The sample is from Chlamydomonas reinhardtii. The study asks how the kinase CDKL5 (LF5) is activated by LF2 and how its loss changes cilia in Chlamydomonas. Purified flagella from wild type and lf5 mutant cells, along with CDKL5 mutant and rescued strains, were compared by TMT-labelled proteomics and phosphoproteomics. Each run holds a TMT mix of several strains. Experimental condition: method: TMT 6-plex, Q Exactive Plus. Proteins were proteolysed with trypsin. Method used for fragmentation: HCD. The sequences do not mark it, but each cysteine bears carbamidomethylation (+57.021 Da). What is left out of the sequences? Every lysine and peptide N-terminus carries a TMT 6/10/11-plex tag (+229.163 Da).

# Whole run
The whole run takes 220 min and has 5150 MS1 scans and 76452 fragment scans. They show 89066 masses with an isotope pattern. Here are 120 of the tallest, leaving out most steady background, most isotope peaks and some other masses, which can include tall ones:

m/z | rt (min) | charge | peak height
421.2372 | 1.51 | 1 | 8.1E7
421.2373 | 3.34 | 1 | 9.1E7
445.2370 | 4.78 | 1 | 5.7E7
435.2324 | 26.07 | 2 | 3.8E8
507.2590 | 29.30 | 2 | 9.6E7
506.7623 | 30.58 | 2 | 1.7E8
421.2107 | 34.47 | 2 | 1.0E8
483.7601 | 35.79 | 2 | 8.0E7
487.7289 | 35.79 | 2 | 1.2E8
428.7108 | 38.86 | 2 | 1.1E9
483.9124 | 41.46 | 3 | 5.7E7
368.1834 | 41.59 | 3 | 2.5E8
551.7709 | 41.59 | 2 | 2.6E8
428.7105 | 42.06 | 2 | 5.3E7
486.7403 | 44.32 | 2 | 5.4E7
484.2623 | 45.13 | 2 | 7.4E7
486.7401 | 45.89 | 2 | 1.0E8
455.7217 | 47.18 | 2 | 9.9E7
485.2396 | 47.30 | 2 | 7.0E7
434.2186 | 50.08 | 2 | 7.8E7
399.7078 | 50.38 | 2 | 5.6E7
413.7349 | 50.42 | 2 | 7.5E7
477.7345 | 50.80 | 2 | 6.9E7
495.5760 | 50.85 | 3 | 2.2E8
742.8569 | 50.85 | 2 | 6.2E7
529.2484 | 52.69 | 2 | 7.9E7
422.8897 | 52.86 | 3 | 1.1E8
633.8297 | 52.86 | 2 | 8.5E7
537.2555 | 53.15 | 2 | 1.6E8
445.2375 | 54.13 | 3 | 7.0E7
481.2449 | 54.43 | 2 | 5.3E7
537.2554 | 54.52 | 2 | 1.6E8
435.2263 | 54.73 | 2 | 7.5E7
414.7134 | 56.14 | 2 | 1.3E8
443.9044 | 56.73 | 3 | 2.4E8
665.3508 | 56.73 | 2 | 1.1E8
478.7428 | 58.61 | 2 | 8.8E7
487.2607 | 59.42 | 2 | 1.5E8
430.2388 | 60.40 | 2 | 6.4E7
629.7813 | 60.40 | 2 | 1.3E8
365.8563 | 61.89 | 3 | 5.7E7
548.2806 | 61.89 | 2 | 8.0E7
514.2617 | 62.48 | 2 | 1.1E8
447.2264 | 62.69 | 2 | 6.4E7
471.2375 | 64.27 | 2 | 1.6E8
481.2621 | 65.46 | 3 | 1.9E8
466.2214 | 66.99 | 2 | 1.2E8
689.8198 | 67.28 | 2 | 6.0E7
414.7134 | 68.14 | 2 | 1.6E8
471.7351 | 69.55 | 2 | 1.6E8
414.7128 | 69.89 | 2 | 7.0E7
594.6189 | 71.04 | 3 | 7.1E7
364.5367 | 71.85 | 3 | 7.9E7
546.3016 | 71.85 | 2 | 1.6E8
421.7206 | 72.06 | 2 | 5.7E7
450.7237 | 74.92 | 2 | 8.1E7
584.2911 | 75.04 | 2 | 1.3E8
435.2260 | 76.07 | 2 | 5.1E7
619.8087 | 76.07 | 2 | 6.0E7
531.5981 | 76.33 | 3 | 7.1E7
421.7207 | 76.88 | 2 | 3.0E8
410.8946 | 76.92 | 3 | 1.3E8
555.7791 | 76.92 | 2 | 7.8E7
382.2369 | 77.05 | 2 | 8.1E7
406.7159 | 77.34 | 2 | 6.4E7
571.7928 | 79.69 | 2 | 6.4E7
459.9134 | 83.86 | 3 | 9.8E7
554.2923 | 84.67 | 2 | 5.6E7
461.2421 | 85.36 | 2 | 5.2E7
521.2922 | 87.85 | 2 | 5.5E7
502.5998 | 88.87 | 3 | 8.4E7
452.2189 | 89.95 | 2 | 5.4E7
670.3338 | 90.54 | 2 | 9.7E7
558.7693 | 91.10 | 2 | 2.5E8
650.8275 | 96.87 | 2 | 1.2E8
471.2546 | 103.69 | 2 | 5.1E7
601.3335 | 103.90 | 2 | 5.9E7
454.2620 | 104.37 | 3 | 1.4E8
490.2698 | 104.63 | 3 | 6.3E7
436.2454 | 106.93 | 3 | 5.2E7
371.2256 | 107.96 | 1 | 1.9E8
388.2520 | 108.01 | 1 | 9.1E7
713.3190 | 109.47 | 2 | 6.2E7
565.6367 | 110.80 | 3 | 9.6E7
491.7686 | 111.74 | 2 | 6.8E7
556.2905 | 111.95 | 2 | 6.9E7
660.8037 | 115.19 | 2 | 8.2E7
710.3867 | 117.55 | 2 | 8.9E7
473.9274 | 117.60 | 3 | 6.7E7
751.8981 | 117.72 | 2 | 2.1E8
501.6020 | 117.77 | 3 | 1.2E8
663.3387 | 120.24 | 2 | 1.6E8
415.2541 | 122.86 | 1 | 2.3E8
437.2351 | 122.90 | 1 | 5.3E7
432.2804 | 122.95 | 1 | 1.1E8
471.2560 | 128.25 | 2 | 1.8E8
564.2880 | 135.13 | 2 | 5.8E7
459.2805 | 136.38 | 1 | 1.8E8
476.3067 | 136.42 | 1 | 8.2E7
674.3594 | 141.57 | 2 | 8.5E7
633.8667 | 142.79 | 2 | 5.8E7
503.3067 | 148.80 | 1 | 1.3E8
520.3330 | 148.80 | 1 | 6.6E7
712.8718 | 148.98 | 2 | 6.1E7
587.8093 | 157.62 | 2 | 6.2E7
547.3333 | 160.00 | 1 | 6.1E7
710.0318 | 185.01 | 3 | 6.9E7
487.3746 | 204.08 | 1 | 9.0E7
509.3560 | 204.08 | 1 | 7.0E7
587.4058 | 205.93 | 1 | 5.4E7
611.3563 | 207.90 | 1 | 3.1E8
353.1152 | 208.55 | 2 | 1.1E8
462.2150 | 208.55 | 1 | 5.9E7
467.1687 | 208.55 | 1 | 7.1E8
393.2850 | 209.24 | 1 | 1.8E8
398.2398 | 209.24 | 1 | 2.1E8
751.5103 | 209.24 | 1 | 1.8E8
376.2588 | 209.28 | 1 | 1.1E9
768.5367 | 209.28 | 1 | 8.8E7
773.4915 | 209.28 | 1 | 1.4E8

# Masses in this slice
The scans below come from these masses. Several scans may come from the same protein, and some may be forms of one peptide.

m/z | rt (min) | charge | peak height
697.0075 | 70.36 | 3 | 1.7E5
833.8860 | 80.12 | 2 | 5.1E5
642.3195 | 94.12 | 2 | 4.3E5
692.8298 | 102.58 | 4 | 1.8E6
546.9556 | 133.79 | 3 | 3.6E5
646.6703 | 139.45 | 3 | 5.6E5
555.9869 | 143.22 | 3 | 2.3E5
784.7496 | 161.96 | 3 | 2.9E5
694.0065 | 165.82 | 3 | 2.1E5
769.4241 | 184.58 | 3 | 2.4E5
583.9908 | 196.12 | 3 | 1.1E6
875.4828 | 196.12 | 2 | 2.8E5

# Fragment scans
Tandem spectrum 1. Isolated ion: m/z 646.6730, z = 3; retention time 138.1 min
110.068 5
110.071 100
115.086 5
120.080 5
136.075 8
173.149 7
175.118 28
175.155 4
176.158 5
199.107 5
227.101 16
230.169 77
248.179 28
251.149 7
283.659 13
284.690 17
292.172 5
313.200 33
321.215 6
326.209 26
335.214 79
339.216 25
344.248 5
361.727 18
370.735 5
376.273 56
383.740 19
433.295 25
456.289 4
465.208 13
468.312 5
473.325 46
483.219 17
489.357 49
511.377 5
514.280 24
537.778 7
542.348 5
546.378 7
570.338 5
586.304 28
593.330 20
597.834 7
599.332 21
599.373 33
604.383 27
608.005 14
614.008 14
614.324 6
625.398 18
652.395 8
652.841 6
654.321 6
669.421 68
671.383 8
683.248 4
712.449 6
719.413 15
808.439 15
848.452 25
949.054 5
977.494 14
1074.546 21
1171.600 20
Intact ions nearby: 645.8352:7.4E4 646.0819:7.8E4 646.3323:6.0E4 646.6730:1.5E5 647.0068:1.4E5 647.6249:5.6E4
Assignments: y1 +K = 376.273, y2 +L = 489.357, y3 +D = 604.383, y4 +D = 719.413, y5 +E = 848.452, y6 +E = 977.494, y7 +P = 1074.546, y7^2 = 537.778, y8 +P = 1171.600, y8^2 = 586.304, b2-NH3 = 468.312, b3-H3PO4^2 = 284.690, b4-H3PO4 = 669.421, b4-H3PO4^2 = 335.214, b5-H3PO4^2 = 383.740, p-H3PO4^3 = 614.008, int PPEEDD = 683.248, intact tag = 230.169
Match: RVT[+79.9663]TPPEEDDLK
ID confidence: 0.75
Runners-up: RVTT[+79.9663]PPEEDDLK [0.25]
These differ only in where the modification sits.

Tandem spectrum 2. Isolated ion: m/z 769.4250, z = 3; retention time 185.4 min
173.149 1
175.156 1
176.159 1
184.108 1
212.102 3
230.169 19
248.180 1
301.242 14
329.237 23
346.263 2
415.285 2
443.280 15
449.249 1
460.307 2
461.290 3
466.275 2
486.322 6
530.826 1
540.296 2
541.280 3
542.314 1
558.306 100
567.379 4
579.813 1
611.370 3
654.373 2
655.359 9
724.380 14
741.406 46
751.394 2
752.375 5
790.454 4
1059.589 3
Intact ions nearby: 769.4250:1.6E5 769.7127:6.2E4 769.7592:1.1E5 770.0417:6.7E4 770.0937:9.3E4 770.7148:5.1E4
Assignments: y4 = 466.275, y8 = 790.454, y11 +PTA = 1059.589, y4-NH3 = 449.249, b9-H2O^2 = 579.813, intact tag = 230.169
Match: RPSALGLAT[+79.9663]APTAPGGLPPPR
ID confidence: 0.50
Runners-up: RPS[+79.9663]ALGLATAPTAPGGLPPPR [0.05]; RPSALGLATAPT[+79.9663]APGGLPPPR [0.05]; another sequence or form [0.40]
These differ only in where the modification sits.

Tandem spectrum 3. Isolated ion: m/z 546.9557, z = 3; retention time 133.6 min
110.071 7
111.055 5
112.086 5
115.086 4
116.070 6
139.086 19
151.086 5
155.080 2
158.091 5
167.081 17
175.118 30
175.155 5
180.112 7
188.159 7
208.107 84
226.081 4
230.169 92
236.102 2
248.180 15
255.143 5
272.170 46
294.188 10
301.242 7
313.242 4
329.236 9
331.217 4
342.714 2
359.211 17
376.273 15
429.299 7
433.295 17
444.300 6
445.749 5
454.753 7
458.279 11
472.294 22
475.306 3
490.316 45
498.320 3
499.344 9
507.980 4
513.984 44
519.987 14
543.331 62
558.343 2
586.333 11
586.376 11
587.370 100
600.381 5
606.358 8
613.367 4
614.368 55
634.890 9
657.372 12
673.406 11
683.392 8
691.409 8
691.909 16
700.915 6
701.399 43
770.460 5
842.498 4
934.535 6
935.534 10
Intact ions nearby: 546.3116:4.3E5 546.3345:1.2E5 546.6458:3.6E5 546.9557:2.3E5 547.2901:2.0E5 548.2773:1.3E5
Assignments: y1 +K = 376.273, y2 +G = 433.295, y3 +G = 490.316, y4 +P = 587.370, y4^2 = 294.188, y5^2 +P = 342.714, b1 +E = 359.211, b2 +L = 472.294, b3 +A = 543.331, b4 +A = 614.368, b5 +S = 701.399, b5-H2O = 683.392, a1 = 331.217, a2 = 444.300, a4 = 586.376, a5 = 673.406, intact tag = 230.169
Match: ELAASSS[+79.9663]PPGGK
ID confidence: 0.85
Runners-up: ELAASS[+79.9663]SPPGGK [0.10]
These differ only in where the modification sits.

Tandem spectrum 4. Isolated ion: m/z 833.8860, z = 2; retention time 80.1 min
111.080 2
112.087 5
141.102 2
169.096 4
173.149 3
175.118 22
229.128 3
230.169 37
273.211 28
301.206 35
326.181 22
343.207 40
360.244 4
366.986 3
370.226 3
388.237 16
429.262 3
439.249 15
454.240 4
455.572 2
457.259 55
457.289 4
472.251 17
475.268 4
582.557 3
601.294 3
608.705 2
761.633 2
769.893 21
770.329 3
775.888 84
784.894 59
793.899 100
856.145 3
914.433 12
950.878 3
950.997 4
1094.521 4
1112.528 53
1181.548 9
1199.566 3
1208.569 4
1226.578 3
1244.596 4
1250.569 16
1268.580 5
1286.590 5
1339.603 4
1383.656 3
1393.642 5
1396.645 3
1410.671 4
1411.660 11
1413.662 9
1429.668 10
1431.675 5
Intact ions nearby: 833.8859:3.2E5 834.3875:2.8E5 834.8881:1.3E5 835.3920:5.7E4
Assignments: y1 +R = 175.118, y3 +PA = 343.207, y4 +E = 472.251, y5 +E = 601.294, y8 +GQQ = 914.433, y10 +PT = 1112.528, b1 +A = 301.206, b2 +S = 388.237, y2-NH3 = 229.128, y3-NH3 = 326.181, y4-H2O = 454.240, y10-H2O = 1094.521, y11-H3PO4 = 1181.548, y12-H3PO4 = 1268.580, b2-H2O = 370.226, b3-H3PO4 = 457.259, b10-H3PO4 = 1226.578, a1 = 273.211, a2 = 360.244, p-H3PO4^2 = 784.894, int PA-CO = 141.102, int PA = 169.096, imm R-NH3 = 112.087, intact tag = 230.169
Match: ASS[+79.9663]PTGQQEEPAR
ID confidence: 0.85
Runners-up: ASSPT[+79.9663]GQQEEPAR [0.10]
These differ only in where the modification sits.

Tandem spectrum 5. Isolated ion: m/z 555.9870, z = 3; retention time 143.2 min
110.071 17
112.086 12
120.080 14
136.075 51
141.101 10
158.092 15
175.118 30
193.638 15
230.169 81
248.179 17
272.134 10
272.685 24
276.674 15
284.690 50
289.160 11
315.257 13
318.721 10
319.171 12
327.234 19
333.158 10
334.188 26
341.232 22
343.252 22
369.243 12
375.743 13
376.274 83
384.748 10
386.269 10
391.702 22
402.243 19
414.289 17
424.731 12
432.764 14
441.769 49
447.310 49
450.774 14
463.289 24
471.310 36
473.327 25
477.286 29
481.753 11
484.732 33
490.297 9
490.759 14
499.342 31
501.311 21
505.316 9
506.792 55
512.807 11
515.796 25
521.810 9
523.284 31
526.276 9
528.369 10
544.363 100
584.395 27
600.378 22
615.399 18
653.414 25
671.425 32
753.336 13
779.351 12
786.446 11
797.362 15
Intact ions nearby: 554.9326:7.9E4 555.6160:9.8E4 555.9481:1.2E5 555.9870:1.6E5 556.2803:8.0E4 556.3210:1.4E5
Assignments: y1 +K = 376.274, y2 +A = 447.310, y3 +P = 544.363, y3^2 = 272.685, y4 +A = 615.399, b1 +R = 386.269, b1^2 = 193.638, b6^2 = 490.759, b7^2 +A = 526.276, b3-H3PO4^2 = 284.690, b4-H3PO4^2 = 341.232, b5-H3PO4^2 = 384.748, b5-H2O^2 = 424.731, b6-H3PO4^2 = 441.769, b6-H2O^2 = 481.753, b7-H3PO4^2 = 477.286, b8-H3PO4^2 = 512.807, imm R-NH3 = 112.086, intact tag = 230.169
Match: RLS[+79.9663]ISNAAPAK
ID confidence: 0.99

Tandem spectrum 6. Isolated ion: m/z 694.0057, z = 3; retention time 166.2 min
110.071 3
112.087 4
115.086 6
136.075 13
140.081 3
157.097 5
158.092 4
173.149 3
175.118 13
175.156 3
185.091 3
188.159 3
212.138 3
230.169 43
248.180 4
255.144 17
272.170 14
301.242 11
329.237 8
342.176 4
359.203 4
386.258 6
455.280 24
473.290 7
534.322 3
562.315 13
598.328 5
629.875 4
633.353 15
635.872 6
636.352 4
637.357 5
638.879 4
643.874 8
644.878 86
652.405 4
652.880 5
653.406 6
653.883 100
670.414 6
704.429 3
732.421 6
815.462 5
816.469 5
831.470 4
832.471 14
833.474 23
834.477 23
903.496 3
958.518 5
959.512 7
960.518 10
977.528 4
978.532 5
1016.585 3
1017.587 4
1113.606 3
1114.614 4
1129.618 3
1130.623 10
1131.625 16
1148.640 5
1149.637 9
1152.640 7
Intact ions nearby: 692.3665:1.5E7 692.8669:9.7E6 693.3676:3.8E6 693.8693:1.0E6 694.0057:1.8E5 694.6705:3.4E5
Assignments: y1 +R = 175.118, y2 +P = 272.170, y6 = 598.328, b3 +QGF = 562.315, b4 +A = 633.353, b5 +V = 732.421, y1-NH3 = 158.092, y2-NH3 = 255.144, a3 = 534.322, a5 = 704.429, imm R-NH3 = 112.087, intact tag = 230.169
Match: QGFAVPSPSSGAS[+79.9663]PAGTPR
ID confidence: 0.55
Runners-up: QGFAVPS[+79.9663]PSSGASPAGTPR [0.20]; QGFAVPSPSS[+79.9663]GASPAGTPR [0.10]; another sequence or form [0.15]
These differ only in where the modification sits.

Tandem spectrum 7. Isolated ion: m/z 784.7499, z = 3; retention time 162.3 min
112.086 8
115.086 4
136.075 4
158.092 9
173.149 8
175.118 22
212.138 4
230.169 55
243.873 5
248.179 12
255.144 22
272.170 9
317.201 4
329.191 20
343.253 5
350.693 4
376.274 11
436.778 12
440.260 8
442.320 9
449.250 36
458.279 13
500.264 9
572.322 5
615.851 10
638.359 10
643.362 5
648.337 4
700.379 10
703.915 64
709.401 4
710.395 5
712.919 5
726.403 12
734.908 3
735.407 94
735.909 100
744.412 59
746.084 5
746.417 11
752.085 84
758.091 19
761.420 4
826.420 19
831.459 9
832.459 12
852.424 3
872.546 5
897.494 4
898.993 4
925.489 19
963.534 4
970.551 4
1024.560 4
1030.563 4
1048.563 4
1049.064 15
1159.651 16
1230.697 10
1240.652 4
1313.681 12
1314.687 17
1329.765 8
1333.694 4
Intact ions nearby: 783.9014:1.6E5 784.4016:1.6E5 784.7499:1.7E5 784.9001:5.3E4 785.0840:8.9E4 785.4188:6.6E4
Assignments: y1 +R = 175.118, y3 +PG = 329.191, y6 +SVK = 872.546, y6^2 = 436.778, y9 +GTE = 1159.651, y10 +A = 1230.697, y10^2 = 615.851, y11 +V = 1329.765, b1 +L = 343.253, b2 +D = 458.279, b3 +N = 572.322, b4 +A = 643.362, b5 +G = 700.379, y1-NH3 = 158.092, y17-H3PO4^2 = 898.993, b7-H3PO4 = 826.420, b8-H3PO4 = 925.489, b9-H3PO4 = 1024.560, b16-H3PO4^2 = 963.534, p-H3PO4^3 = 752.085, imm R-NH3 = 112.086, intact tag = 230.169
Match: LDNAGGS[+79.9663]VVAGTESVKPGR
ID confidence: 0.98

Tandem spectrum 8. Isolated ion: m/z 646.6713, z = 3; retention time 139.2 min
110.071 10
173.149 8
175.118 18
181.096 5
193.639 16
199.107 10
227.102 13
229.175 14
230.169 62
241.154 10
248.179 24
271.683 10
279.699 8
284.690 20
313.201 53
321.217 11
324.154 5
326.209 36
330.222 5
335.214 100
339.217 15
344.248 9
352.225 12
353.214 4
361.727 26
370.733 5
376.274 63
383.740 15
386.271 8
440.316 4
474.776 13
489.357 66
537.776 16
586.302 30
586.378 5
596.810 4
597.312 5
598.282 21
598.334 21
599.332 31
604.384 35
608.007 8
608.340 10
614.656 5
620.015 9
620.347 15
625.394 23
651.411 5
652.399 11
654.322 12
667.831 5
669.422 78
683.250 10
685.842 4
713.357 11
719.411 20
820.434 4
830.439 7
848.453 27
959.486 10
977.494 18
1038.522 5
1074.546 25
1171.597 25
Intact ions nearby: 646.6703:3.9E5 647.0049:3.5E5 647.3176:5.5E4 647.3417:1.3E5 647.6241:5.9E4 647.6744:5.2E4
Assignments: y1 +K = 376.274, y2 +L = 489.357, y3 +D = 604.384, y4 +D = 719.411, y5 +E = 848.453, y6 +E = 977.494, y7 +P = 1074.546, y7^2 = 537.776, y8 +P = 1171.597, y8^2 = 586.302, b1 +R = 386.271, b1^2 = 193.639, y3-H2O = 586.378, y5-H2O = 830.439, y6-H2O = 959.486, b3-H3PO4^2 = 284.690, b4-H3PO4 = 669.422, b4-H3PO4^2 = 335.214, b5-H3PO4^2 = 383.740, int TP-H2O = 181.096, int TP = 199.107, int PE = 227.102, int PPE = 324.154, int PPEEDD = 683.250, intact tag = 230.169
Match: RVT[+79.9663]TPPEEDDLK
ID confidence: 0.60
Runners-up: RVTT[+79.9663]PPEEDDLK [0.40]
These differ only in where the modification sits.

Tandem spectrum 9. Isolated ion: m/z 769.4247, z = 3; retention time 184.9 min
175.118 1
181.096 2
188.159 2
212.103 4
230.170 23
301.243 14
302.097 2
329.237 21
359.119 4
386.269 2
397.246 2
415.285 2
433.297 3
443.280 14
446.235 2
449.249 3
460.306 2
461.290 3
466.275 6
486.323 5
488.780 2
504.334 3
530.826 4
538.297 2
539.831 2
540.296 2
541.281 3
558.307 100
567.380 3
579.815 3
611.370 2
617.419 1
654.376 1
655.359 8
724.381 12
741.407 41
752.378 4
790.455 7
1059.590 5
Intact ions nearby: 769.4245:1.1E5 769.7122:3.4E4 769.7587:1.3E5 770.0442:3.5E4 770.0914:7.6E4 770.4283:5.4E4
Assignments: y1 +R = 175.118, y4 +PPP = 466.275, y8 = 790.455, y11 +PTA = 1059.590, b1 +R = 386.269, b6^2 = 446.235, b8^2 +LA = 538.297, y4-NH3 = 449.249, b6-H3PO4^2 = 397.246, b9-H3PO4^2 = 539.831, b9-H2O^2 = 579.815, intact tag = 230.170
Match: RPS[+79.9663]ALGLATAPTAPGGLPPPR
ID confidence: 0.90

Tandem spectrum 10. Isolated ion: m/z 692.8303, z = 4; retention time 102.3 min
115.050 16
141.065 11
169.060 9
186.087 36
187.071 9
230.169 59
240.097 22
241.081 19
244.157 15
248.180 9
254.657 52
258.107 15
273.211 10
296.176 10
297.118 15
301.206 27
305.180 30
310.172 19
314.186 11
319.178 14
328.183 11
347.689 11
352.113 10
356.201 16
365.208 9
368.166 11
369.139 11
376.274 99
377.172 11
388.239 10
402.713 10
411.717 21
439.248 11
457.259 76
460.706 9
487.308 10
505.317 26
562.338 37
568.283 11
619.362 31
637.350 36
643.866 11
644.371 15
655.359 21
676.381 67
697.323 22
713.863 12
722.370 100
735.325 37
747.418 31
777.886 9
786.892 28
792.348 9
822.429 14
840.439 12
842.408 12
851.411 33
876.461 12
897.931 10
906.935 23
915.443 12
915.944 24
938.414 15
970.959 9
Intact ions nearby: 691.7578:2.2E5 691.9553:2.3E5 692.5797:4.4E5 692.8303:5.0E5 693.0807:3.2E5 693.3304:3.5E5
Assignments: y1 +K = 376.274, y2 +E = 505.317, y3 +G = 562.338, y4 +G = 619.362, y5 +G = 676.381, y6 +A = 747.418, y7 +E = 876.461, y12^2 = 722.370, y13^2 +E = 786.892, y14^2 +E = 851.411, y15^2 +Q = 915.443, b1 +A = 301.206, b2 +S = 388.239, b7 = 938.414, y2-H2O = 487.308, y2-H2O^2 = 244.157, y6-H2O^2 = 365.208, y12-NH3^2 = 713.863, y13-H2O^2 = 777.886, y14-H2O^2 = 842.408, y15-NH3^2 = 906.935, y16-NH3^2 = 970.959, b3-H3PO4 = 457.259, b5-H3PO4 = 655.359, b5-H2O = 735.325, b6-H2O = 792.348, b7-H3PO4 = 840.439, a1 = 273.211, int GG = 115.050, int GE-H2O = 169.060, int GQ = 186.087, int GE = 187.071, int QE-H2O = 240.097, int QE = 258.107, int PARNE = 568.283, int PARNEE = 697.323, intact tag = 230.169, y15^2+i = 915.944
Match: ASS[+79.9663]PTGQQEEPARNEEAGGGEK isolated at M+1
ID confidence: 0.98

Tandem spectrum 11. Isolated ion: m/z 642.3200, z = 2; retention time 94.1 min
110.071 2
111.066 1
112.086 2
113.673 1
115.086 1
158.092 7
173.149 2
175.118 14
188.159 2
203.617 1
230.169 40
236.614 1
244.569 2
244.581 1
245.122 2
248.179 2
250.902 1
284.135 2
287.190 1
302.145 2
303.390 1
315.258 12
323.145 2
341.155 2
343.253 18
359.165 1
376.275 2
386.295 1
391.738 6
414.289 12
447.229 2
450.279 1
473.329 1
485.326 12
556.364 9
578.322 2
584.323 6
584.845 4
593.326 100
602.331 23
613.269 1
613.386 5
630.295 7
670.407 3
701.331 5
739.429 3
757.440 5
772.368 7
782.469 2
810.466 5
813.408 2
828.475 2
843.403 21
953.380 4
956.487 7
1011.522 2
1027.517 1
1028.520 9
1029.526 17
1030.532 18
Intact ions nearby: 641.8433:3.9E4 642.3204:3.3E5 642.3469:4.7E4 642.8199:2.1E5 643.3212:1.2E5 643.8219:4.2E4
Assignments: y1 +R = 175.118, y5 = 447.229, b1 +L = 343.253, b2 +A = 414.289, b3 +A = 485.326, b4 +A = 556.364, b5 +G = 613.386, b6 +G = 670.407, y1-NH3 = 158.092, y2-NH3 = 245.122, y3-NH3 = 302.145, y4-NH3 = 359.165, y8-H3PO4 = 630.295, y9-H3PO4 = 701.331, y10-H3PO4 = 772.368, y11-H3PO4 = 843.403, b7-H3PO4 = 739.429, b8-H3PO4 = 810.466, a1 = 315.258, a2 = 386.295, p-H3PO4^2 = 593.326, imm R-NH3 = 112.086, intact tag = 230.169
Match: LAAAGGS[+79.9663]AGGSR
ID confidence: 0.95

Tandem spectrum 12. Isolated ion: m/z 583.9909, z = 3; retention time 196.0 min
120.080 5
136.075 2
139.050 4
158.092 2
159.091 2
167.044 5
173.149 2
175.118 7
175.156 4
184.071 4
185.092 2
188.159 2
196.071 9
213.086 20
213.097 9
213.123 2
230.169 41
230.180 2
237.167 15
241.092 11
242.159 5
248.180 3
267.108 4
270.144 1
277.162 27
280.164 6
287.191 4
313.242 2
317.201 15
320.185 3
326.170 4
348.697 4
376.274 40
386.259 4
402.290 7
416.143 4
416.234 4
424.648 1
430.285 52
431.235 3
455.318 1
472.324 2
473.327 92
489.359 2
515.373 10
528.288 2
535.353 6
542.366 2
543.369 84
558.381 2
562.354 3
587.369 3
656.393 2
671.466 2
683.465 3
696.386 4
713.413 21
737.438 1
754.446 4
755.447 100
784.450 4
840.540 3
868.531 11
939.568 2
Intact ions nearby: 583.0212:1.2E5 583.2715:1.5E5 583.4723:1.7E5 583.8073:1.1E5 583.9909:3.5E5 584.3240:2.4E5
Assignments: y1 +K = 376.274, y2 +P = 473.327, y2^2 = 237.167, y3 +N = 587.369, b1 +S = 317.201, b2 +L = 430.285, b3 +L = 543.369, b5 +PD = 755.447, b6 +L = 868.531, b7 +A = 939.568, y2-H2O = 455.318, y4-H3PO4 = 656.393, y5-H3PO4 = 713.413, y6-H3PO4 = 784.450, b5-H2O = 737.438, a2 = 402.290, a3 = 515.373, a6 = 840.540, int PD-CO = 185.092, int PD = 213.086, int LPD = 326.170, intact tag = 230.169
Match: SLLPDLAGS[+79.9663]NPK
ID confidence: 0.99

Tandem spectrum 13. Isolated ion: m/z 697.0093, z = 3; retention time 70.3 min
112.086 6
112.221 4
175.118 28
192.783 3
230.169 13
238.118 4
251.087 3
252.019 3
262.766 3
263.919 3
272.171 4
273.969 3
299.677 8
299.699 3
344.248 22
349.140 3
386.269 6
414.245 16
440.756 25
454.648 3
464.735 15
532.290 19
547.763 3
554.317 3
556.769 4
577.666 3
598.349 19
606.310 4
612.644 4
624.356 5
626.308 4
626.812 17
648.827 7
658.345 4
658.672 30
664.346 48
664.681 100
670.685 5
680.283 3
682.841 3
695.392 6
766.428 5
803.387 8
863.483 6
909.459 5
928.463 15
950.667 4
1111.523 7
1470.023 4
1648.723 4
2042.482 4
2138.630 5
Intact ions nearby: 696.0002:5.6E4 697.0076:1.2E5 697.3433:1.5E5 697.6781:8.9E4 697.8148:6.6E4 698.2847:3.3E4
Assignments: y1 +R = 175.118, y4 +PAA = 414.245, y9^2 = 440.756, b1 +R = 386.269, b3 +PD = 598.349, b3^2 = 299.677, b7 = 928.463, b7^2 = 464.735, y6-NH3 = 624.356, y7-NH3 = 695.392, y8-NH3 = 766.428, y9-NH3 = 863.483, y11-H3PO4^2 = 532.290, y17-H3PO4^2 = 803.387, b9-H3PO4 = 1111.523, p-H3PO4^3 = 664.346, imm R-NH3 = 112.086, intact tag = 230.169, p-H3PO4^3+i = 664.681
Match: RPDGASDNS[+79.9663]PAAARPAAR
ID confidence: 0.90

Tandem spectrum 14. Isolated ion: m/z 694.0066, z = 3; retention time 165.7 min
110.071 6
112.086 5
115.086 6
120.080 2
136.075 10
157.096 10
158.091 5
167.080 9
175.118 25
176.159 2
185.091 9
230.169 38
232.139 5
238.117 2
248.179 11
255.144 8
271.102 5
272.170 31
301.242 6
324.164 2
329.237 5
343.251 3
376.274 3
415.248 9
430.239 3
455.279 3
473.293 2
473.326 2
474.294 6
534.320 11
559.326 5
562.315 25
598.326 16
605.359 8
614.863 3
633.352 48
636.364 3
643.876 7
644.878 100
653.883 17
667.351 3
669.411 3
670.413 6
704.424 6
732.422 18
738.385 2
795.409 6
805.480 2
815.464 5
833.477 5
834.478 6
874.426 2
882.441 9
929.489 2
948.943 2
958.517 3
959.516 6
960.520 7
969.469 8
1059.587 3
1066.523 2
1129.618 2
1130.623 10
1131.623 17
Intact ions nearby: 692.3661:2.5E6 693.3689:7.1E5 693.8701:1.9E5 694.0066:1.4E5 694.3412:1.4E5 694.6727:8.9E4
Assignments: y1 +R = 175.118, y2 +P = 272.170, y4 +GT = 430.239, y6 +PA = 598.326, b2 +QG = 415.248, b3 +F = 562.315, b4 +A = 633.352, b5 +V = 732.422, y1-NH3 = 158.091, y2-NH3 = 255.144, y7-H3PO4 = 667.351, y8-H3PO4 = 738.385, y9-H3PO4 = 795.409, y10-H3PO4 = 882.441, y11-H3PO4 = 969.469, y12-H3PO4 = 1066.523, a3 = 534.320, a4 = 605.359, a5 = 704.424, imm R-NH3 = 112.086, imm F = 120.080, intact tag = 230.169
Match: QGFAVPSPSSGAS[+79.9663]PAGTPR
ID confidence: 0.98

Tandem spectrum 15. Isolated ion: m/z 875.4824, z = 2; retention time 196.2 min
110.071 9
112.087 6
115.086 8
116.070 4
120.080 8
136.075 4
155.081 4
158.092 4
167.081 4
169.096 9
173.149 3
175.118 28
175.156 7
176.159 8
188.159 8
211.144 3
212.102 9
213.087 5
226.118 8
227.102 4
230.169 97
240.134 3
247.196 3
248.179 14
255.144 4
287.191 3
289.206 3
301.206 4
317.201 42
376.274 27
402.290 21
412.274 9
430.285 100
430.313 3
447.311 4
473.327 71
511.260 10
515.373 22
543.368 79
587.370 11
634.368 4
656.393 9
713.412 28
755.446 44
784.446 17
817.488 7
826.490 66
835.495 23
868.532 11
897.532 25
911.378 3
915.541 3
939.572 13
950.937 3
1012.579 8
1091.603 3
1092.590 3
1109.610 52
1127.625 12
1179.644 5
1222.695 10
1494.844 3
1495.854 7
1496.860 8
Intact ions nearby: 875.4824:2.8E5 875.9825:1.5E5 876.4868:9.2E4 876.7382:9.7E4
The same neutral mass as scan 12, in a different charge state and at about the same time. Recurring here: scan 12's b2, b3, b5, b6, b7, y1, y2 and y3.
Assignments: y1 +K = 376.274, y2 +P = 473.327, y3 +N = 587.370, b1 +S = 317.201, b2 +L = 430.285, b3 +L = 543.368, b5 +PD = 755.446, b6 +L = 868.532, b7 +A = 939.572, y4-H3PO4 = 656.393, y5-H3PO4 = 713.412, y6-H3PO4 = 784.446, y7-H3PO4 = 897.532, y9-H3PO4 = 1109.610, y10-H3PO4 = 1222.695, b2-H2O = 412.274, b10-H3PO4 = 1179.644, a1 = 289.206, a2 = 402.290, a3 = 515.373, p-H3PO4^2 = 826.490, int LP = 211.144, int NP = 212.102, int PD = 213.087, intact tag = 230.169
Match: SLLPDLAGS[+79.9663]NPK
ID confidence: 0.99

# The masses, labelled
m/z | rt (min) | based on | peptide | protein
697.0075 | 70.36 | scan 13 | RPDGASDNS[+79.9663]PAAARPAAR | Probable ubiquitin carboxyl-terminal hydrolase MINDY-4 (A0A2K3DQ08)
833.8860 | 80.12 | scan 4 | ASS[+79.9663]PTGQQEEPAR (site uncertain) | PAS domain sensory protein FXL5 (B5A8X8)
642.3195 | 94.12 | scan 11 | LAAAGGS[+79.9663]AGGSR | F5/8 type C domain-containing protein (A0A2K3CNX6)
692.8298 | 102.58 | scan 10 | ASS[+79.9663]PTGQQEEPARNEEAGGGEK isolated at M+1 | PAS domain sensory protein FXL5 (B5A8X8)
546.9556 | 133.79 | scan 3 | ELAASSS[+79.9663]PPGGK (site uncertain) | PAS domain sensory protein FXL5 (B5A8X8)
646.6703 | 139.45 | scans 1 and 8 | RVT[+79.9663]TPPEEDDLK (site uncertain) | PAS domain sensory protein FXL5 (B5A8X8)
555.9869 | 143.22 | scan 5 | RLS[+79.9663]ISNAAPAK | F5/8 type C domain-containing protein (A0A2K3CNX6)
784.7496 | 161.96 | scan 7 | LDNAGGS[+79.9663]VVAGTESVKPGR | PAS domain sensory protein FXL5 (B5A8X8)
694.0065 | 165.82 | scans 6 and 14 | QGFAVPSPSSGAS[+79.9663]PAGTPR | Probable ubiquitin carboxyl-terminal hydrolase MINDY-4 (A0A2K3DQ08)
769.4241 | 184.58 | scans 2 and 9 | RPS[+79.9663]ALGLATAPTAPGGLPPPR | Probable ubiquitin carboxyl-terminal hydrolase MINDY-4 (A0A2K3DQ08)
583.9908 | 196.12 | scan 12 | SLLPDLAGS[+79.9663]NPK | PAS domain sensory protein FXL5 (B5A8X8)
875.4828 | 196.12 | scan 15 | SLLPDLAGS[+79.9663]NPK | PAS domain sensory protein FXL5 (B5A8X8)

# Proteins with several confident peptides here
- Scans 1, 3, 4, 7, 8, 10, 12 and 15: 6 peptides of PAS domain sensory protein FXL5 (B5A8X8). These scans cover residues 1256-1274, 1312-1333, 1410-1421, 1483-1494 and 1926-1937 of its 2262 residues.
- Scans 5 and 11: 2 peptides of F5/8 type C domain-containing protein (CHLRE_17g700700v5, A0A2K3CNX6). These scans cover residues 2302-2324 of its 3684 residues.
- Scans 6, 9, 13 and 14: 3 peptides of Probable ubiquitin carboxyl-terminal hydrolase MINDY-4 (CHLRE_06g286600v5, A0A2K3DQ08). These scans cover residues 131-188 of its 667 residues. Scan 2 may belong here too.